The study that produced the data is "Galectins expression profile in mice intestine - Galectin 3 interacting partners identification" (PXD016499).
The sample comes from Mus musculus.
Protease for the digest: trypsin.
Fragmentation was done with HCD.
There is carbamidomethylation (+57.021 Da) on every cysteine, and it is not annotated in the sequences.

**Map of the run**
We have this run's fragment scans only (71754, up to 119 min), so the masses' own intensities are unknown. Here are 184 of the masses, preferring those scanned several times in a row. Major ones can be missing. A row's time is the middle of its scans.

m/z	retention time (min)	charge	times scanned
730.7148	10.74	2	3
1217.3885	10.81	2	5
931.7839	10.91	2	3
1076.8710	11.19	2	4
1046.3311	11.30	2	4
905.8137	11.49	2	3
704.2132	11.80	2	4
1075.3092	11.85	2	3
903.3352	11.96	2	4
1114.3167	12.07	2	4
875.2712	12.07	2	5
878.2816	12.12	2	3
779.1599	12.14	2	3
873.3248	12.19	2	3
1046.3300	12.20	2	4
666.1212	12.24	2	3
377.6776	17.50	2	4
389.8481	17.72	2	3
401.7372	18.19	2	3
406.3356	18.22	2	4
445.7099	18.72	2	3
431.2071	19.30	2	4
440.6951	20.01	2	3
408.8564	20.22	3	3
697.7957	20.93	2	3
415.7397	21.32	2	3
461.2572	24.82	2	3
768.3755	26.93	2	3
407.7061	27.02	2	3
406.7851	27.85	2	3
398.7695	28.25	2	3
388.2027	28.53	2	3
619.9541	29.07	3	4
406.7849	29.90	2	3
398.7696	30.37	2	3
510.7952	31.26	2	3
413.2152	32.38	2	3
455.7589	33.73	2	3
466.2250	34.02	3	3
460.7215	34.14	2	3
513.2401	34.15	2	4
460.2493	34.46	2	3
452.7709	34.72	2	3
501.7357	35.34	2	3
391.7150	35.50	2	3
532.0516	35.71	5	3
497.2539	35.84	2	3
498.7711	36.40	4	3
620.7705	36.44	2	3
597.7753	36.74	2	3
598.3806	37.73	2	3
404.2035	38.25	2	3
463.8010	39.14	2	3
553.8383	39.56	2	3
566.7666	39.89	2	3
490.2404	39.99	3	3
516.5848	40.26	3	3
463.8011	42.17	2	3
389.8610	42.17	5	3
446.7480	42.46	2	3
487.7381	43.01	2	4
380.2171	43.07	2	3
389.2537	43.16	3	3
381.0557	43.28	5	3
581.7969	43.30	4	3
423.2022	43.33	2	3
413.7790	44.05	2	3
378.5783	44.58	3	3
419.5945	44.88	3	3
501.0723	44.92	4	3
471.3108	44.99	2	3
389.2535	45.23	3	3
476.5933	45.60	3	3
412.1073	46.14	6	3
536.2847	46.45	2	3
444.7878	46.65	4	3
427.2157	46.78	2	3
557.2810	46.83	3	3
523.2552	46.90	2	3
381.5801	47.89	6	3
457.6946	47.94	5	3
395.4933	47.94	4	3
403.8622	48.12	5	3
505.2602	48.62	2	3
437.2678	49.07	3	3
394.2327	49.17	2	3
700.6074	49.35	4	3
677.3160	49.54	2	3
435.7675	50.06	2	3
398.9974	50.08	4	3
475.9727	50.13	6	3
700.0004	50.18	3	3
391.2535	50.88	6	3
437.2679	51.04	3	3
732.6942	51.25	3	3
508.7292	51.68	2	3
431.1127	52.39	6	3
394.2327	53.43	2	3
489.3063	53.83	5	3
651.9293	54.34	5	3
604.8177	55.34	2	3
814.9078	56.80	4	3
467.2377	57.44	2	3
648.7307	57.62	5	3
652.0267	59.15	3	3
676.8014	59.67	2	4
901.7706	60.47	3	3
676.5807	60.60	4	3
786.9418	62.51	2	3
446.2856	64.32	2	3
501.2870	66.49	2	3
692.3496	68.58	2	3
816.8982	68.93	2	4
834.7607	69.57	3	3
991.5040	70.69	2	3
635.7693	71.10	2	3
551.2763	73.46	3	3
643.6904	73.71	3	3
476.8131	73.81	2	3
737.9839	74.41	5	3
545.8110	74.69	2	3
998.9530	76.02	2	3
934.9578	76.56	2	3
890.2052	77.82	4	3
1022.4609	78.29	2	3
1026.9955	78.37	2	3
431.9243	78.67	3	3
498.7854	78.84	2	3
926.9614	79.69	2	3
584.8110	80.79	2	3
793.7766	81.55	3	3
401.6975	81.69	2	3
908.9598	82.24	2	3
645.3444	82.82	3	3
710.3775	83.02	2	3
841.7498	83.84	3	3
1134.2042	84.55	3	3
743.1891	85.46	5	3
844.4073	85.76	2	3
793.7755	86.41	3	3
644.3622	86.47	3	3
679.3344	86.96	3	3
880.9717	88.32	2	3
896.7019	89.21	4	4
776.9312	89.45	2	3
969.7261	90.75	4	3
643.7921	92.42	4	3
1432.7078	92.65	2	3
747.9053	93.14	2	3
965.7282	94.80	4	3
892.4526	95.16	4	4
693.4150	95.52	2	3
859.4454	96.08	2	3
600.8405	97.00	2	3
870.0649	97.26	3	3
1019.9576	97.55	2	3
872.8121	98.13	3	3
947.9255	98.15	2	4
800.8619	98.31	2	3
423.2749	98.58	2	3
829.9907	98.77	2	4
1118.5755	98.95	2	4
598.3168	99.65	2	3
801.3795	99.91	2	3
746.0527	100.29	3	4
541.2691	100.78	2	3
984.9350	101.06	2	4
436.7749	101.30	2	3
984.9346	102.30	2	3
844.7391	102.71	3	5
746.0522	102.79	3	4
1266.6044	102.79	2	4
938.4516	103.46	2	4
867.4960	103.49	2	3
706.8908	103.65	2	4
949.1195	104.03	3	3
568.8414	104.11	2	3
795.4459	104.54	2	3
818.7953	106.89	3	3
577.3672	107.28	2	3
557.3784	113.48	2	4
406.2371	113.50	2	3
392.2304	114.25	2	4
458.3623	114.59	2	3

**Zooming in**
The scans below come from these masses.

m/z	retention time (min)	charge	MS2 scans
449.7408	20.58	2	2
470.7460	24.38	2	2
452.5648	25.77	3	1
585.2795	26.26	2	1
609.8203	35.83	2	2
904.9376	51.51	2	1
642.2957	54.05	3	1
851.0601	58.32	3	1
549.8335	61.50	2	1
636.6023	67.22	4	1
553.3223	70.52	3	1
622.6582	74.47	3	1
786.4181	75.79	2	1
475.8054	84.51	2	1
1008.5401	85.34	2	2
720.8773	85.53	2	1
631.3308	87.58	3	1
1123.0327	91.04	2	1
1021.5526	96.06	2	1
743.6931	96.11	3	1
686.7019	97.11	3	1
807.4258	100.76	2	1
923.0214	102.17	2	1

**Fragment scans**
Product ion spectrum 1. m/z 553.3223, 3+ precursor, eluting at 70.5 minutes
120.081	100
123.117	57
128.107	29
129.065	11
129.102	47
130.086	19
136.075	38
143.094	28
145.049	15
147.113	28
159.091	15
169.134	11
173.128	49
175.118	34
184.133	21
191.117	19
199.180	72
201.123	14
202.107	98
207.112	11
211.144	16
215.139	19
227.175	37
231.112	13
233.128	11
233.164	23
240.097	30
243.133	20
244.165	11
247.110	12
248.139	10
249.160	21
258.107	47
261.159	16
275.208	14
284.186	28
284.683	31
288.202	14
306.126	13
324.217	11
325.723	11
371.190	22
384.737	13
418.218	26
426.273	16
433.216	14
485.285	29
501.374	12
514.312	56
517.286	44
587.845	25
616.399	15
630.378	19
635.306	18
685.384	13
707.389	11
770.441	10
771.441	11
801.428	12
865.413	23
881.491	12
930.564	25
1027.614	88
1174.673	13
Fragment annotation:
- 147.113: y1 +K
- 275.208: y2 +K
- 501.374: y4 +LL
- 616.399: y5 +D
- 930.564: y9
- 1027.614: y10 +P
- 514.312: y10++
- 1174.673: y11 +F
- 587.845: y11++
- 227.175: b2 +IL
- 129.102: y1-H2O
- 130.086: y1-NH3
- 707.389: y13-H2O++
- 199.180: a2
- 371.190: int(LEQ)
- 120.081: F immonium
Possible peptides:
#1 ILEQFPGGSIDLLKK (prob. 99%)

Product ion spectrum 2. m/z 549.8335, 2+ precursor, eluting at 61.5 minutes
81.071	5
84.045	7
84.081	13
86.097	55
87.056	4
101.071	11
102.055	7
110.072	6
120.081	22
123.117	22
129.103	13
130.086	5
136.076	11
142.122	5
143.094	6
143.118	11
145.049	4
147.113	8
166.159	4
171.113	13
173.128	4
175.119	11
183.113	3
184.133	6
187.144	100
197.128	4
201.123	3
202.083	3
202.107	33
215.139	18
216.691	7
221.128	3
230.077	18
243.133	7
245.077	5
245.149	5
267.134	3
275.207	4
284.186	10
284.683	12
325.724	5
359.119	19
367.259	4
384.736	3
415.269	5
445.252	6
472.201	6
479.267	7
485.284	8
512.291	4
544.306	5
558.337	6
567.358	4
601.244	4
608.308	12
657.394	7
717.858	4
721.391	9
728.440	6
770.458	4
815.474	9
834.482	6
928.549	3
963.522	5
Fragment annotation:
- 175.119: y1 +R
- 445.252: y4 +AAQ
- 558.337: y5 +L
- 728.440: y7 +GL
- 815.474: y8 +S
- 171.113: b2 +VA
- 143.118: a2
- 84.045: Q-NH3 immonium
- 86.097: L/I immonium
- 101.071: Q immonium
Possible peptides:
#1 VALSGLLAAQR (prob. 80%)

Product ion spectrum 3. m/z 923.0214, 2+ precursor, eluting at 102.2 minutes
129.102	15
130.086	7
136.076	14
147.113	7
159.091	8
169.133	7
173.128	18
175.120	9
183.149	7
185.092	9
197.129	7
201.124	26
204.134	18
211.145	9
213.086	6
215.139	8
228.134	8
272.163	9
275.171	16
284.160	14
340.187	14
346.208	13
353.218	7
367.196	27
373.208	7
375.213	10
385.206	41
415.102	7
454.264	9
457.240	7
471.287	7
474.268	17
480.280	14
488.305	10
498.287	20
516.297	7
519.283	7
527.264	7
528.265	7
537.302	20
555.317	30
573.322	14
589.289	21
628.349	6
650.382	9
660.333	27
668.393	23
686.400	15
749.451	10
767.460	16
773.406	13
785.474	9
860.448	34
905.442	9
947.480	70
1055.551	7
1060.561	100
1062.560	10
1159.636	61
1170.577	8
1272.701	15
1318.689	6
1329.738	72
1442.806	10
Fragment annotation:
- 147.113: y1 +K
- 204.134: y2 +G
- 275.171: y3 +A
- 346.208: y4 +A
- 474.268: y5 +Q
- 589.289: y6 +D
- 660.333: y7 +A
- 773.406: y8 +L
- 860.448: y9 +S
- 947.480: y10 +S
- 1060.561: y11 +I
- 1159.636: y12 +V
- 1272.701: y13 +L
- 1329.738: y14 +G
- 1442.806: y15 +L
- 201.124: b2 +SL
- 516.297: b5 +TTL
- 573.322: b6 +G
- 686.400: b7 +L
- 785.474: b8 +V
- 129.102: y1-H2O
- 130.086: y1-NH3
- 457.240: y5-NH3
- 628.349: y13-NH3++
- 284.160: b3-H2O
- 385.206: b4-H2O
- 498.287: b5-H2O
- 555.317: b6-H2O
- 668.393: b7-H2O
- 767.460: b8-H2O
- 173.128: a2
- 488.305: a5
- 197.129: int(LT-H2O)
- 215.139: int(LT)
- 373.208: int(TTLG)
Possible peptides:
#1 SLTTLGLVISSLADQAAGK (prob. 99%)

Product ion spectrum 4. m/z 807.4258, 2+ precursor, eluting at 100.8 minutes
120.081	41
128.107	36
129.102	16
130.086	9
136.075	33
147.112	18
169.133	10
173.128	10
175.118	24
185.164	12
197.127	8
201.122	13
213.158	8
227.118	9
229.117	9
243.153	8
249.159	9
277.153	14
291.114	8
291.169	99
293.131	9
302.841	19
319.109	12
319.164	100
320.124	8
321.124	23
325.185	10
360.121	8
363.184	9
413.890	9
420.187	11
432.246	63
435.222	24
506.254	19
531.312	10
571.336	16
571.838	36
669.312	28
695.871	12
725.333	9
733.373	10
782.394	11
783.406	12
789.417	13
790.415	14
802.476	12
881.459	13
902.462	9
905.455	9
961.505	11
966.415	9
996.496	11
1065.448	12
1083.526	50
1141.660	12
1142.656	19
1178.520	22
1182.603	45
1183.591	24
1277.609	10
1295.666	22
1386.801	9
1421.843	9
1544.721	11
Fragment annotation:
- 147.112: y1 +K
- 506.254: y5
- 669.312: y6 +Y
- 782.394: y7 +L
- 881.459: y8 +V
- 996.496: y9 +D
- 1083.526: y10 +S
- 1182.603: y11 +V
- 1295.666: y12 +L
- 319.164: b2 +[+42.0106]-LY
- 432.246: b3 +L
- 531.312: b4 +V
- 733.373: b6 +SD
- 129.102: y1-H2O
- 130.086: y1-NH3
- 201.122: y2-NH3
- 128.107: a1
- 291.169: a2
- 185.164: int(LV-CO)
- 213.158: int(LV)
- 249.159: int(YL-CO)
- 277.153: int(YL)
- 136.075: Y immonium
Possible peptides:
#1 [+42.0106]-LYLVSDVLYNSSAK (prob. 85%)

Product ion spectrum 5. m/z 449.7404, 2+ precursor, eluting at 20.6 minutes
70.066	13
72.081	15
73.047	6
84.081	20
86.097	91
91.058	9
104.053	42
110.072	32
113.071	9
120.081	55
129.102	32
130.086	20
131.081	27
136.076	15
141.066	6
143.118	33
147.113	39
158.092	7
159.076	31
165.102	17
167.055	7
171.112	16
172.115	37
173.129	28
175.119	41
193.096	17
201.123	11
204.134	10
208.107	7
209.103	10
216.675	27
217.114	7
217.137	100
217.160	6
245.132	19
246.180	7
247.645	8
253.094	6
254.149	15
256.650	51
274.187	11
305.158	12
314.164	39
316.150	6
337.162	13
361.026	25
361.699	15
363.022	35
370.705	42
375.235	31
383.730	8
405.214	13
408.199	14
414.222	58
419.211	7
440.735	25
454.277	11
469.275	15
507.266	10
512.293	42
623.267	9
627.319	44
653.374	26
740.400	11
Fragment annotation:
- 175.119: y1 +R
- 274.187: y2 +V
- 375.235: y3 +T
- 512.293: y4 +H
- 256.650: y4++
- 627.319: y5 +D
- 314.164: y5++
- 740.400: y6 +L
- 370.705: y6++
- 414.222: y7++ +S
- 159.076: b2 +AS
- 158.092: y1-NH3
- 247.645: y4-H2O++
- 305.158: y5-H2O++
- 361.699: y6-H2O++
- 405.214: y7-H2O++
- 141.066: b2-H2O
- 254.149: b3-H2O
- 131.081: a2
- 440.735: prec-H2O++
- 173.129: int(SL-CO)
- 201.123: int(SL)
- 253.094: int(DH)
- 316.150: int(SLD)
- 72.081: V immonium
- 86.097: L/I immonium
- 110.072: H immonium
Possible peptides:
#1 ASLDHTVR (prob. 99%)

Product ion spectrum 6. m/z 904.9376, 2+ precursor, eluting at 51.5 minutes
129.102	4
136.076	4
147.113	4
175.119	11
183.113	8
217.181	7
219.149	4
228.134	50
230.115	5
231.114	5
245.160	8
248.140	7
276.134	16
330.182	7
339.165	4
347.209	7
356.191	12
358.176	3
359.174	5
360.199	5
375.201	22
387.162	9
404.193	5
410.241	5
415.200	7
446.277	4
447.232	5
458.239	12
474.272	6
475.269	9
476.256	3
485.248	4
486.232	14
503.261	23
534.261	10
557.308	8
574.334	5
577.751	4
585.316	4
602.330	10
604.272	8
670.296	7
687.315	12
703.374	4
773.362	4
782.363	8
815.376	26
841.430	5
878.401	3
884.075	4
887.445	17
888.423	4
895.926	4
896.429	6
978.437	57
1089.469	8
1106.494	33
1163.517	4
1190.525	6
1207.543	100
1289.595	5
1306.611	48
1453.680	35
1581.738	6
Fragment annotation:
- 175.119: y1 +R
- 360.199: y3 +GQ
- 447.232: y4 +S
- 534.261: y5 +S
- 687.315: y6 +H[+15.9949]
- 815.376: y7 +Q
- 978.437: y8 +Y
- 1106.494: y9 +Q
- 1207.543: y10 +T
- 604.272: y10++
- 1306.611: y11 +V
- 1453.680: y12 +F
- 1581.738: y13 +Q
- 228.134: b3 +GAV
- 356.191: b4 +Q
- 503.261: b5 +F
- 602.330: b6 +V
- 703.374: b7 +T
- 670.296: y6-NH3
- 1089.469: y9-NH3
- 1190.525: y10-NH3
- 1289.595: y11-NH3
- 782.363: y13-H2O++
- 339.165: b4-NH3
- 485.248: b5-H2O
- 486.232: b5-NH3
- 475.269: a5
- 574.334: a6
- 895.926: prec-H2O++
- 896.429: prec-NH3++
- 230.115: int(TQ)
- 248.140: int(QF-CO)
- 276.134: int(QF)
- 375.201: int(VQF)
- 474.272: int(VQFV)
- 136.076: Y immonium
Possible peptides:
#1 GAVQFVTQYQH[+15.9949]SSGQR (prob. 90%)

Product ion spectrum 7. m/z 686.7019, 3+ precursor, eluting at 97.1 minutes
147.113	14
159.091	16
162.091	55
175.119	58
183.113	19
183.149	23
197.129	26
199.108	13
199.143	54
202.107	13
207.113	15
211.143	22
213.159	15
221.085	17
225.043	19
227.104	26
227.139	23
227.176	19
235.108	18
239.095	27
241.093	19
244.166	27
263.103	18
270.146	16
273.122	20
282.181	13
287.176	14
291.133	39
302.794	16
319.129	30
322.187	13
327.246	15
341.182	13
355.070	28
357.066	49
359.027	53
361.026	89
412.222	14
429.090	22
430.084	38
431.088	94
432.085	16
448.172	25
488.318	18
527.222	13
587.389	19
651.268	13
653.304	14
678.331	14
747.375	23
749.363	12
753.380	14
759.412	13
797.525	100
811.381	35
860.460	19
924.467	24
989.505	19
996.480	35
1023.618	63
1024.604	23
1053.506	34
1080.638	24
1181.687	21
Fragment annotation:
- 175.119: y1 +R
- 488.318: y4 +SLL
- 587.389: y5 +V
- 797.525: y7 +PL
- 1023.618: y9 +PE
- 1080.638: y10 +G
- 1181.687: y11 +T
- 227.139: b2 +[+42.0106]-AL
- 341.182: b4 +GG
- 412.222: b5 +A
- 199.143: a2
- 273.122: int(GGAS)
Possible peptides:
#1 [+42.0106]-ALGGASGGYTTGPEPLVSLLR (prob. 85%)

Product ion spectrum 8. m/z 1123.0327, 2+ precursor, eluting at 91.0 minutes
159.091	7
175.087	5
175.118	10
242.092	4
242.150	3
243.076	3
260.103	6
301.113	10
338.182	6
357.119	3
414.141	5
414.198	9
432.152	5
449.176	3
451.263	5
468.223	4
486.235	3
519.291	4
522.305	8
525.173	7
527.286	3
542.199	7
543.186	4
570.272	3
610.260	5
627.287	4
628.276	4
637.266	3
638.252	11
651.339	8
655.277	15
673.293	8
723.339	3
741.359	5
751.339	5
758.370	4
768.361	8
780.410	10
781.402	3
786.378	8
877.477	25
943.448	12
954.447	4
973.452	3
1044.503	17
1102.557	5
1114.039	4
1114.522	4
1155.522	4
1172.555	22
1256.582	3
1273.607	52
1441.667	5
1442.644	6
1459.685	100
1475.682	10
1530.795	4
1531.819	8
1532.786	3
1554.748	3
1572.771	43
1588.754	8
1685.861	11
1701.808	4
Fragment annotation:
- 175.118: y1 +R
- 338.182: y2 +Y
- 451.263: y3 +L
- 522.305: y4 +A
- 651.339: y5 +E
- 943.448: y7 +YE
- 1044.503: y8 +T
- 1172.555: y9 +Q
- 1273.607: y10 +T
- 1459.685: y11 +W
- 1572.771: y12 +I
- 1685.861: y13 +L
- 260.103: b2 +GW[+15.9949]
- 432.152: b4 +GD
- 673.293: b6 +QL
- 786.378: b7 +I
- 1155.522: y9-NH3
- 1256.582: y10-NH3
- 1441.667: y11-H2O
- 1442.644: y11-NH3
- 1554.748: y12-H2O
- 242.092: b2-H2O
- 414.141: b4-H2O
- 542.199: b5-H2O
- 543.186: b5-NH3
- 655.277: b6-H2O
- 768.361: b7-H2O
- 954.447: b8-H2O
- 1114.039: prec-H2O++
- 1114.522: prec-NH3++
- 242.150: int(QL)
- 301.113: int(GDQ)
- 414.198: int(GDQL)
- 159.091: W immonium
Possible peptides:
#1 GW[+15.9949]GDQLIWTQTYEEALYR (prob. 75%)

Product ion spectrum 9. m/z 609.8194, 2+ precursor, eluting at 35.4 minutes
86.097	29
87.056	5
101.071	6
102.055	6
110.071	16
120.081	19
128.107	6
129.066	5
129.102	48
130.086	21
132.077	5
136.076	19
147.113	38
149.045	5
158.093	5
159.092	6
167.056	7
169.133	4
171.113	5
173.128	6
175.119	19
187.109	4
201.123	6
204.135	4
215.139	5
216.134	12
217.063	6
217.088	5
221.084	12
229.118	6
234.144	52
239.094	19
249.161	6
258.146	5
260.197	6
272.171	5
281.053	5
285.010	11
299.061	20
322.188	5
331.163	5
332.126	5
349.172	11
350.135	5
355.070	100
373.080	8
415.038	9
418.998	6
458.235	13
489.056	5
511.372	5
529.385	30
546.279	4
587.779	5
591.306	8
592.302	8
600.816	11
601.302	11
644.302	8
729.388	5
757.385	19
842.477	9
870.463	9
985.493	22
Fragment annotation:
- 147.113: y1 +K
- 234.144: y2 +S
- 349.172: y3 +D
- 458.235: b4
- 644.302: b6 +EG
- 757.385: b7 +L
- 870.463: b8 +L
- 985.493: b9 +D
- 129.102: y1-H2O
- 130.086: y1-NH3
- 216.134: y2-H2O
- 331.163: y3-H2O
- 729.388: a7
- 842.477: a8
- 600.816: prec-H2O++
- 601.302: prec-NH3++
- 86.097: L/I immonium
- 102.055: E immonium
Possible peptides:
#1 RSVDEGLLDSK (prob. 99%)

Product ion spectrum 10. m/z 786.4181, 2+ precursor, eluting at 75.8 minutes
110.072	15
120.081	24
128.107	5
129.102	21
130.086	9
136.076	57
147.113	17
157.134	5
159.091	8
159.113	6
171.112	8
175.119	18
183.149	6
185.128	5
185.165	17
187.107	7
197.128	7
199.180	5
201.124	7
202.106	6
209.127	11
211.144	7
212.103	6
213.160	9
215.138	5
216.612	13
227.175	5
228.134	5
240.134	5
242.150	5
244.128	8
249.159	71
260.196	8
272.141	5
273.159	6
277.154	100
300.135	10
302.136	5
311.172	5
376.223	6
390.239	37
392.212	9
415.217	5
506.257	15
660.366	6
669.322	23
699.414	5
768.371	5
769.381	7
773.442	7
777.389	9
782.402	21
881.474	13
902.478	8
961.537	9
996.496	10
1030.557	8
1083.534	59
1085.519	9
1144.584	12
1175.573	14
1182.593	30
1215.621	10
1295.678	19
Against scan 4, the neutral mass is about 42.02 Da lighter. Recurring here: scan 4's y5, y6, y7, y8, y9, y10, y11 and y12. Moved by the same mass: that scan's b2 to 277.154, b3 to 390.239.
Fragment annotation:
- 147.113: y1 +K
- 392.212: y4 +SSA
- 506.257: y5 +N
- 669.322: y6 +Y
- 782.402: y7 +L
- 881.474: y8 +V
- 996.496: y9 +D
- 1083.534: y10 +S
- 1182.593: y11 +V
- 1295.678: y12 +L
- 277.154: b2 +LY
- 390.239: b3 +L
- 129.102: y1-H2O
- 130.086: y1-NH3
- 201.124: y2-NH3
- 249.159: a2
- 159.113: int(VS-CO)
- 185.165: int(LV-CO)
- 187.107: int(VS)
- 213.160: int(LV)
- 302.136: int(VSD)
- 376.223: int(YLV)
- 415.217: int(LVSD)
- 136.076: Y immonium
Possible peptides:
#1 LYLVSDVLYNSSAK (prob. 99%)

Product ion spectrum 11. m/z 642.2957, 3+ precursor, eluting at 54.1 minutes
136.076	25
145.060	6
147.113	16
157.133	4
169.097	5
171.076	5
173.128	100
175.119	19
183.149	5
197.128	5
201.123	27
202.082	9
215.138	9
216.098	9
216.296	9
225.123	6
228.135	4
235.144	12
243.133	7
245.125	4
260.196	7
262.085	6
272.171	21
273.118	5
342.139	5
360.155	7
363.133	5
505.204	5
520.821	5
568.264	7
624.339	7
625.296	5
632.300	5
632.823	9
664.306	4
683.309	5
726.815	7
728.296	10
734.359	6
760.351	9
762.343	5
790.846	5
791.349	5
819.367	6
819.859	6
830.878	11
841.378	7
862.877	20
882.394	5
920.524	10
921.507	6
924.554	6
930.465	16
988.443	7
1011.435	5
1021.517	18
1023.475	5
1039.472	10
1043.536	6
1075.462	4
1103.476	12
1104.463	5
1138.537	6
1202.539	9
Fragment annotation:
- 147.113: y1 +K
- 568.264: y4 +HM[+15.9949]H
- 728.296: y5 +C
- 841.378: y6 +L
- 988.443: y7 +F
- 1103.476: y8 +D
- 1202.539: y9 +V
- 683.309: y10++ +Y
- 726.815: y11++ +S
- 762.343: y12++ +A
- 790.846: y13++ +G
- 819.367: y14++ +G
- 862.877: y15++ +S
- 201.123: b2 +SL
- 1039.472: y8-CH4SO
- 1138.537: y9-CH4SO
- 830.878: y15-CH4SO++
- 173.128: a2
- 145.060: int(SG)
- 202.082: int(SGG)
- 216.098: int(GAS)
- 273.118: int(SGGA)
- 136.076: Y immonium
- 791.349: y13++ iso1
Possible peptides:
#1 SLSGGASYVDFLCHM[+15.9949]HK (prob. 99%)

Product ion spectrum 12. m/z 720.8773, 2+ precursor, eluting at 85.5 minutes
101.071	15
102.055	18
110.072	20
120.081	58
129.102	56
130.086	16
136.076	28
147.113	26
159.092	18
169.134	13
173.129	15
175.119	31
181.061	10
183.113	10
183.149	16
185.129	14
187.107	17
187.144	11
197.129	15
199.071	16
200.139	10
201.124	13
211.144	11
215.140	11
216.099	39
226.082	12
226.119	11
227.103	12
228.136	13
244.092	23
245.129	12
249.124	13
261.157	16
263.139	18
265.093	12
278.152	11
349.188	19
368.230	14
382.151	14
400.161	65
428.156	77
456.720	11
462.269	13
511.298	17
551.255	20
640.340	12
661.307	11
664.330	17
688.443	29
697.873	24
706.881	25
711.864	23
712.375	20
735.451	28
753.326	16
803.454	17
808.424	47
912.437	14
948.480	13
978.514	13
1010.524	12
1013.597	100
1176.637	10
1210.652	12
Fragment annotation: none
Possible peptides: no reliable match

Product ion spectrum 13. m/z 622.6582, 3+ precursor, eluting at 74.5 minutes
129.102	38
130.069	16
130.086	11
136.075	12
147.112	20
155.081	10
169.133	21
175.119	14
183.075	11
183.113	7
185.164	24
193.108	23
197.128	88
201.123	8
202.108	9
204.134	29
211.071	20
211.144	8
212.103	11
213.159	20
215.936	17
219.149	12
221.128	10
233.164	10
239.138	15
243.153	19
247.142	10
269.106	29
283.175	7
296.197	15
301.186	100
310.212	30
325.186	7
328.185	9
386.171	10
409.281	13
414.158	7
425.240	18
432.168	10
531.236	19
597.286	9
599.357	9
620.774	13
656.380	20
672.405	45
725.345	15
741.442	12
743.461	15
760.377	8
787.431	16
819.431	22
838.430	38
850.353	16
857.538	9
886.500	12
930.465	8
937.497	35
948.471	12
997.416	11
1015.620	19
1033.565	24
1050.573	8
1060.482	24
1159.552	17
Fragment annotation:
- 147.112: y1 +K
- 204.134: y2 +G
- 301.186: y3 +P
- 741.442: y7
- 269.106: b2 +HM
- 432.168: b3 +Y
- 531.236: b4 +V
- 850.353: b7 +FGD
- 997.416: b8 +F
- 620.774: b10++ +KD
- 129.102: y1-H2O
- 130.086: y1-NH3
- 283.175: y3-H2O
- 414.158: b3-H2O
- 328.185: int(DVL)
- 136.075: Y immonium
Possible peptides:
#1 HMYVFGDFKDVLIPGK (prob. 99%)

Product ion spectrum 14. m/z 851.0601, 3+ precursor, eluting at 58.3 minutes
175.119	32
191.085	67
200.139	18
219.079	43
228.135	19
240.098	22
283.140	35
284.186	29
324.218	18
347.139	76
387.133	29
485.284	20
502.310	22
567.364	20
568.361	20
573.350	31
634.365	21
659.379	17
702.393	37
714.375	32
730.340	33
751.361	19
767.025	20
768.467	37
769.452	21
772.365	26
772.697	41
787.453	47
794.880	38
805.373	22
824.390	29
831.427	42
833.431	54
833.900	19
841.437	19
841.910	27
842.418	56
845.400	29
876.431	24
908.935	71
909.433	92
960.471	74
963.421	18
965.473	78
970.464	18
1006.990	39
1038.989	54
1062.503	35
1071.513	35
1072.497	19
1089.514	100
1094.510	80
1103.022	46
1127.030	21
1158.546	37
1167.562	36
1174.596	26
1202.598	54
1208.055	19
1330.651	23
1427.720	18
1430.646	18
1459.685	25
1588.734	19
Fragment annotation:
- 502.310: y4
- 573.350: y5 +A
- 702.393: y6 +E
- 831.427: y7 +E
- 960.471: y8 +E
- 1089.514: y9 +E
- 1202.598: y10 +L
- 1330.651: y11 +Q
- 1459.685: y12 +E
- 730.340: y12++
- 1588.734: y13 +E
- 794.880: y13++
- 908.935: y15++ +DL
- 965.473: y16++ +L
- 1038.989: y17++ +M[+15.9949]
- 1103.022: y18++ +Q
- 219.079: b2 +M[+15.9949]A
- 347.139: b3 +Q
- 963.421: b8
- 485.284: y4-NH3
- 1071.513: y9-H2O
- 1072.497: y9-NH3
- 842.418: y14-H2O++
- 1006.990: y17-CH4SO++
- 1094.510: y18-NH3++
- 1158.546: y19-NH3++
- 283.140: b3-CH4SO
- 191.085: a2
- 845.400: prec-NH3+++
- 909.433: y15++ iso1
Possible peptides:
#1 M[+15.9949]AQQM[+15.9949]LDLEEQLEEEEAARQK (prob. 99%)

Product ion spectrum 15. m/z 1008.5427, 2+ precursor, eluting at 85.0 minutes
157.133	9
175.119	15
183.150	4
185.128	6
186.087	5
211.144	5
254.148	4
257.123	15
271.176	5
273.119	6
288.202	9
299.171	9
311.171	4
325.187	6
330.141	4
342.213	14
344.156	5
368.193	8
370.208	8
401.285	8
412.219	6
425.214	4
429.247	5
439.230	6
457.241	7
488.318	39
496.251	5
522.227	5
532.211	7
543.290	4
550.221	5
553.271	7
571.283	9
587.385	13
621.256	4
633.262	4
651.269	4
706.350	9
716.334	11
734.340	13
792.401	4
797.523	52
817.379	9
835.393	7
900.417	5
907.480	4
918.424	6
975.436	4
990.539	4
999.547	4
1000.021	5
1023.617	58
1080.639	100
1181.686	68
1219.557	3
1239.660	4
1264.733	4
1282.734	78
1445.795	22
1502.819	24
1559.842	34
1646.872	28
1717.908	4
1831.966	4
Relative to scan 7, this peptide measures about 42.01 Da lighter. Recurring here: that scan's y1, y4, y5, y7, y9, y10 and y11. Moved by the same mass: that scan's b2 to 185.128, b4 to 299.171, b5 to 370.208.
Fragment annotation:
- 175.119: y1 +R
- 288.202: y2 +L
- 401.285: y3 +L
- 488.318: y4 +S
- 587.385: y5 +V
- 797.523: y7 +PL
- 1023.617: y9 +PE
- 1080.639: y10 +G
- 1181.686: y11 +T
- 1282.734: y12 +T
- 1445.795: y13 +Y
- 1502.819: y14 +G
- 1559.842: y15 +G
- 1646.872: y16 +S
- 1717.908: y17 +A
- 1831.966: y19 +GG
- 185.128: b2 +AL
- 299.171: b4 +GG
- 370.208: b5 +A
- 457.241: b6 +S
- 571.283: b8 +GG
- 734.340: b9 +Y
- 835.393: b10 +T
- 1219.557: b14
- 271.176: y2-NH3
- 1264.733: y12-H2O
- 907.480: y19-H2O++
- 439.230: b6-H2O
- 496.251: b7-H2O
- 553.271: b8-H2O
- 716.334: b9-H2O
- 817.379: b10-H2O
- 918.424: b11-H2O
- 157.133: a2
- 342.213: a5
- 429.247: a6
- 543.290: a8
- 706.350: a9
- 1000.021: prec-NH3++
- 183.150: int(PL-CO)
- 186.087: int(GGA)
- 211.144: int(PL)
- 273.119: int(GGAS)
Possible peptides:
#1 ALGGASGGYTTGPEPLVSLLR (prob. 99%)

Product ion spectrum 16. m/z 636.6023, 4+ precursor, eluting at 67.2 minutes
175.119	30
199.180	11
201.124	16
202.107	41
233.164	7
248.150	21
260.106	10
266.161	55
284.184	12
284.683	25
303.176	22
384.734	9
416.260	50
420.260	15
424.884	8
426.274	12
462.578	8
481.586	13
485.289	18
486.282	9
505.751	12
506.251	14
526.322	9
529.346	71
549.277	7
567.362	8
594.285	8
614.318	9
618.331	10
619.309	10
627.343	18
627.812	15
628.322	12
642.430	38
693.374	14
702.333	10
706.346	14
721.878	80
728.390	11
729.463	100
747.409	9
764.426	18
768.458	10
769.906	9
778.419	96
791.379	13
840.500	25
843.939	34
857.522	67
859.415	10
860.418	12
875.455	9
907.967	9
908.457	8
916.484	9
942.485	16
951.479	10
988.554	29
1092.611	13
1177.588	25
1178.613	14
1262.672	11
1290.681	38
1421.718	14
Fragment annotation:
- 175.119: y1 +R
- 303.176: y2 +Q
- 416.260: y3 +L
- 529.346: y4 +L
- 642.430: y5 +L
- 729.463: y6 +S
- 857.522: y7 +Q
- 988.554: y8 +M
- 266.161: b2 +HK
- 706.346: b6
- 424.884: b11+++
- 693.374: b12++ +L
- 462.578: b12+++
- 721.878: b13++ +G
- 481.586: b13+++
- 778.419: b14++ +L
- 843.939: b15++ +M
- 907.967: b16++ +Q
- 951.479: b17++ +S
- 840.500: y7-NH3
- 420.260: y7-H2O++
- 248.150: b2-H2O
- 627.812: b11-H2O++
- 769.906: b14-NH3++
- 942.485: b17-H2O++
- 201.124: int(SL)
- 260.106: int(MQ)
Possible peptides:
#1 HKPDLDQRPANLGLMQSLLLQR (prob. 99%)

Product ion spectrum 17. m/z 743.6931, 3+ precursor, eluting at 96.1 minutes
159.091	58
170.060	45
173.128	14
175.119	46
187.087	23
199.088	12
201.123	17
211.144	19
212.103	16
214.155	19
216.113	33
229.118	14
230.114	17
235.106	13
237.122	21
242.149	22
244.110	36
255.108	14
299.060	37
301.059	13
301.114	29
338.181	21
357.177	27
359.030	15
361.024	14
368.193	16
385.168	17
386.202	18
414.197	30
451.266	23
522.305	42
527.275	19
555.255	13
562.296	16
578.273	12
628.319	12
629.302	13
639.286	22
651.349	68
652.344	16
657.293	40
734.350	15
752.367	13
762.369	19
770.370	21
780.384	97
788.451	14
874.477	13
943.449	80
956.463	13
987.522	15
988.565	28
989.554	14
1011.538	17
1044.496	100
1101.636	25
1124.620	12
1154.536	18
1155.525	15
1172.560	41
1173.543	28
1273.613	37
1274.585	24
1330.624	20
Fragment annotation:
- 175.119: y1 +R
- 338.181: y2 +Y
- 451.266: y3 +L
- 522.305: y4 +A
- 651.349: y5 +E
- 780.384: y6 +E
- 943.449: y7 +Y
- 1044.496: y8 +T
- 1172.560: y9 +Q
- 1273.613: y10 +T
- 244.110: b2 +GW
- 657.293: b6
- 770.370: b7 +I
- 956.463: b8 +W
- 762.369: y6-H2O
- 1154.536: y9-H2O
- 1155.525: y9-NH3
- 578.273: y9-NH3++
- 639.286: b6-H2O
- 752.367: b7-H2O
- 216.113: a2
- 629.302: a6
- 212.103: int(TQ-H2O)
- 214.155: int(QL-CO)
- 230.114: int(TQ)
- 242.149: int(QL)
- 301.114: int(GDQ)
- 357.177: int(DQL)
- 414.197: int(GDQL)
- 159.091: W immonium
Possible peptides:
#1 GWGDQLIWTQTYEEALYR (prob. 99%)

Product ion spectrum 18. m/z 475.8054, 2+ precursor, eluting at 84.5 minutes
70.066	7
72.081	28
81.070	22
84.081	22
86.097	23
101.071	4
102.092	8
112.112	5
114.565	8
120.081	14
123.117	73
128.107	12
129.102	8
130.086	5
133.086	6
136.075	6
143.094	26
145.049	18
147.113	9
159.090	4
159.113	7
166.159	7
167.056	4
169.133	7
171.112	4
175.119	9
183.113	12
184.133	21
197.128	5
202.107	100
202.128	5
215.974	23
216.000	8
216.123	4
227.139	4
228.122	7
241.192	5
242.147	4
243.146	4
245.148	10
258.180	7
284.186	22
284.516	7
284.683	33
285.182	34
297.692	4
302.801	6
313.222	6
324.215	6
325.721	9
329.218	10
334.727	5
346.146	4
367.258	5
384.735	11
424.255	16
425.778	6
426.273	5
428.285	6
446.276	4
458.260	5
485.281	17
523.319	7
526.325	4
Fragment annotation: none
Possible peptides: no reliable match

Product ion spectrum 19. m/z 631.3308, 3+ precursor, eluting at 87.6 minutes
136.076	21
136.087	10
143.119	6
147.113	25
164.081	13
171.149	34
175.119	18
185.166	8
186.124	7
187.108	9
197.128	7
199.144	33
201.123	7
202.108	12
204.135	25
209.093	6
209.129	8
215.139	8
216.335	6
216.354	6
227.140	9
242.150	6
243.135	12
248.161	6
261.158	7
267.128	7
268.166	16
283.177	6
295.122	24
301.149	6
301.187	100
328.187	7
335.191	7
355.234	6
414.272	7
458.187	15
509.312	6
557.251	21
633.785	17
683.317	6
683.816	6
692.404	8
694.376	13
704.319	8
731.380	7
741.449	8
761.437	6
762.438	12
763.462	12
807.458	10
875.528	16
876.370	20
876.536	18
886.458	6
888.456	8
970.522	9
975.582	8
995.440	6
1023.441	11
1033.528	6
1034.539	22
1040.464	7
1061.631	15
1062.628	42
Relative to scan 13, the neutral mass is about 26.02 Da heavier. Recurring here: scan 13's y1, y2, y3 and y7. Shifted by that mass: scan 13's b2 to 295.122, b3 to 458.187, b4 to 557.251, b7 to 876.370, b8 to 1023.441.
Fragment annotation:
- 147.113: y1 +K
- 204.135: y2 +G
- 301.187: y3 +P
- 414.272: y4 +I
- 741.449: y7 +DVL
- 164.081: b1 +[+26.0157]-H
- 295.122: b2 +M
- 458.187: b3 +Y
- 557.251: b4 +V
- 704.319: b5 +F
- 876.370: b7 +GD
- 1023.441: b8 +F
- 633.785: b10++ +KD
- 683.317: b11++ +V
- 186.124: y2-H2O
- 187.108: y2-NH3
- 283.177: y3-H2O
- 136.087: a1
- 267.128: a2
- 995.440: a8
- 268.166: int(IPG)
- 328.187: int(DVL)
- 136.076: Y immonium
- 683.816: b11++ iso1
Possible peptides:
#1 [+26.0157]-HMYVFGDFKDVLIPGK (prob. 90%)

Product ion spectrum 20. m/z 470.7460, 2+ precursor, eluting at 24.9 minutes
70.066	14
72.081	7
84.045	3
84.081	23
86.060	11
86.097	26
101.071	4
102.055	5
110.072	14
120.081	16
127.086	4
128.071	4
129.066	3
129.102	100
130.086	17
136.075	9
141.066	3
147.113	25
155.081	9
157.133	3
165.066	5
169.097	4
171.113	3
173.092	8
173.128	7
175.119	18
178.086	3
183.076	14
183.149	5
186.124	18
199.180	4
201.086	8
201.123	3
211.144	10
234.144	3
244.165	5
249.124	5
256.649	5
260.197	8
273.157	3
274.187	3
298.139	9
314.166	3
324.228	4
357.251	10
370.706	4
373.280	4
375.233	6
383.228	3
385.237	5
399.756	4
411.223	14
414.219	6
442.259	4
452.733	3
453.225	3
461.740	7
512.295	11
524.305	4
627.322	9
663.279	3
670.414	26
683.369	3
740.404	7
Against scan 5, the neutral mass is about 42.01 Da heavier. Shared peaks include that scan's y2, y3, y4, y4++, y5, y6, y6++ and y7++. Shifted by that mass: that scan's b2 to 201.086.
Fragment annotation:
- 175.119: y1 +R
- 274.187: y2 +V
- 375.233: y3 +T
- 512.295: y4 +H
- 256.649: y4++
- 627.322: y5 +D
- 740.404: y6 +L
- 370.706: y6++
- 414.219: y7++ +S
- 201.086: b2 +[+42.0106]-AS
- 314.166: b3 +L
- 183.076: b2-H2O
- 86.060: a1
- 173.092: a2
- 461.740: prec-H2O++
- 72.081: V immonium
- 86.097: L/I immonium
- 110.072: H immonium
Possible peptides:
#1 [+42.0106]-ASLDHTVR (prob. 85%)

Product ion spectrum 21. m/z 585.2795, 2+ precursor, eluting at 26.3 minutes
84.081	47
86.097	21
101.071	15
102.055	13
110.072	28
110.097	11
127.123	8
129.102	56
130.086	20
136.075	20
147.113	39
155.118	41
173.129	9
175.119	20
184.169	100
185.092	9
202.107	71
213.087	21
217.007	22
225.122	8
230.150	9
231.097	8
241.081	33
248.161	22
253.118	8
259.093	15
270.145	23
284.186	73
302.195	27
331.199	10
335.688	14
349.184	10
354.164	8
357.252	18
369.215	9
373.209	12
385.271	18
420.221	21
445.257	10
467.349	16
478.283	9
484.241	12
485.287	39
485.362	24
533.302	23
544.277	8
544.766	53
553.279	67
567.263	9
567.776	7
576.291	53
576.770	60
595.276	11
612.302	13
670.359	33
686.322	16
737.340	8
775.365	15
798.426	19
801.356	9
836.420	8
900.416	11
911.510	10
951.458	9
Fragment annotation:
- 147.113: y1 +K
- 248.161: y2 +T
- 686.322: y6
- 801.356: y7 +D
- 900.416: y8 +V
- 155.118: b1 +[+26.0157]-K
- 270.145: b2 +D
- 369.215: b3 +V
- 484.241: b4 +D
- 612.302: b6 +GA
- 775.365: b7 +Y
- 129.102: y1-H2O
- 130.086: y1-NH3
- 230.150: y2-H2O
- 331.199: y3-CH4SO
- 836.420: y8-CH4SO
- 253.118: b2-NH3
- 595.276: b6-NH3
- 127.123: a1
- 553.279: prec-CH4SO++
- 576.770: prec-NH3++
- 84.081: K-NH3 immonium
- 136.075: Y immonium
Possible peptides:
#1 [+26.0157]-KDVDGAYM[+15.9949]TK (prob. 85%)

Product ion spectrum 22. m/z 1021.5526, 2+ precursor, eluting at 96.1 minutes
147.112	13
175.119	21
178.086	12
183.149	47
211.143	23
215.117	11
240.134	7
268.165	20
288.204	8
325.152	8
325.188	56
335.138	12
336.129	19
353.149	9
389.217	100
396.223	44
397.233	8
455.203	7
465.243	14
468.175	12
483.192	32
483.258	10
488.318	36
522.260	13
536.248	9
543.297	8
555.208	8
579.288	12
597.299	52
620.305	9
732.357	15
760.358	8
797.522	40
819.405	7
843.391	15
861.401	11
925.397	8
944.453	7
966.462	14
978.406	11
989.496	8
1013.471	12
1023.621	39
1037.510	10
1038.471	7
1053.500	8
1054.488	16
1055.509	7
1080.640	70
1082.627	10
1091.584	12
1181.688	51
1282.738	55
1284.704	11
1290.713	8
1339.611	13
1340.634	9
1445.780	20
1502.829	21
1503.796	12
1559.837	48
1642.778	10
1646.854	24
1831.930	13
Compared with scan 15, the neutral mass is about 26.02 Da heavier. Shared peaks include that scan's y10, y11, y12, y13, y14, y15, y16 and y19. Shifted by that mass: that scan's b2 to 211.143, b4 to 325.188, b5 to 396.223, b6 to 483.258, b8 to 597.299.
Fragment annotation:
- 175.119: y1 +R
- 288.204: y2 +L
- 488.318: y4 +SL
- 797.522: y7 +PLV
- 1023.621: y9 +PE
- 1080.640: y10 +G
- 1181.688: y11 +T
- 1282.738: y12 +T
- 1445.780: y13 +Y
- 1502.829: y14 +G
- 1559.837: y15 +G
- 1646.854: y16 +S
- 1831.930: y19 +GGA
- 211.143: b2 +[+26.0157]-AL
- 268.165: b3 +G
- 325.188: b4 +G
- 396.223: b5 +A
- 483.258: b6 +S
- 597.299: b8 +GG
- 760.358: b9 +Y
- 861.401: b10 +T
- 465.243: b6-H2O
- 522.260: b7-H2O
- 579.288: b8-H2O
- 843.391: b10-H2O
- 944.453: b11-H2O
- 183.149: a2
Possible peptides:
#1 [+26.0157]-ALGGASGGYTTGPEPLVSLLR (prob. 75%)

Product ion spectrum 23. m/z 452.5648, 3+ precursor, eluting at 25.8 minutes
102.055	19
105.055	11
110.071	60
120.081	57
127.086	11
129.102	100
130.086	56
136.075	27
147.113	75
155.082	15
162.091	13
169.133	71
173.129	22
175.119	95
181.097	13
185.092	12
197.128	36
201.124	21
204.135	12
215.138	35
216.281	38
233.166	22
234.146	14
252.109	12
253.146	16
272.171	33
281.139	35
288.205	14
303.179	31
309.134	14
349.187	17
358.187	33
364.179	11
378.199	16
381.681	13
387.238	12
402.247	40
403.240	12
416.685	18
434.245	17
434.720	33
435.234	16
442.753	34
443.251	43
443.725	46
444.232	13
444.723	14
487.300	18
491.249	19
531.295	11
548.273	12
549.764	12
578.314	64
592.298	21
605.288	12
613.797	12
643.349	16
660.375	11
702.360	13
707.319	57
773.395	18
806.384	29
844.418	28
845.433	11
Fragment annotation:
- 175.119: y1 +R
- 303.179: y2 +Q
- 402.247: y3 +V
- 531.295: y4 +E
- 773.395: y6 +NQ
- 844.418: y7 +A
- 491.249: y8++ +H
- 548.273: y9++ +N
- 378.199: y6-H2O++
- 233.166: a2
- 102.055: E immonium
- 110.071: H immonium
- 120.081: F immonium
Possible peptides:
#1 LFNHANQEVQR (prob. 99%)

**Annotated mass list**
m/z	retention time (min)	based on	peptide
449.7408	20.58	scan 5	ASLDHTVR
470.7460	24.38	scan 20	[+42.0106]-ASLDHTVR
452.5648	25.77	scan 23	LFNHANQEVQR
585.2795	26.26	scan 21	[+26.0157]-KDVDGAYM[+15.9949]TK
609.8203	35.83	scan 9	RSVDEGLLDSK
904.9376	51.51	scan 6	GAVQFVTQYQH[+15.9949]SSGQR
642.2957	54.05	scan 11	SLSGGASYVDFLCHM[+15.9949]HK
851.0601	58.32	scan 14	M[+15.9949]AQQM[+15.9949]LDLEEQLEEEEAARQK
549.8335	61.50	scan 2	VALSGLLAAQR (uncertain)
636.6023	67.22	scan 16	HKPDLDQRPANLGLMQSLLLQR
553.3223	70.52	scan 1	ILEQFPGGSIDLLKK
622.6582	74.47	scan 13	HMYVFGDFKDVLIPGK
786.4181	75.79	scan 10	LYLVSDVLYNSSAK
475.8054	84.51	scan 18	not assigned
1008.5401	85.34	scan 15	ALGGASGGYTTGPEPLVSLLR
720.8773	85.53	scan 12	not assigned
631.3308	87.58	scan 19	[+26.0157]-HMYVFGDFKDVLIPGK
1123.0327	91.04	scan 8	GW[+15.9949]GDQLIWTQTYEEALYR (uncertain)
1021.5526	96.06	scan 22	[+26.0157]-ALGGASGGYTTGPEPLVSLLR (uncertain)
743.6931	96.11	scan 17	GWGDQLIWTQTYEEALYR
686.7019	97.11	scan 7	[+42.0106]-ALGGASGGYTTGPEPLVSLLR
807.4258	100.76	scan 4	[+42.0106]-LYLVSDVLYNSSAK
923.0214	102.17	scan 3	SLTTLGLVISSLADQAAGK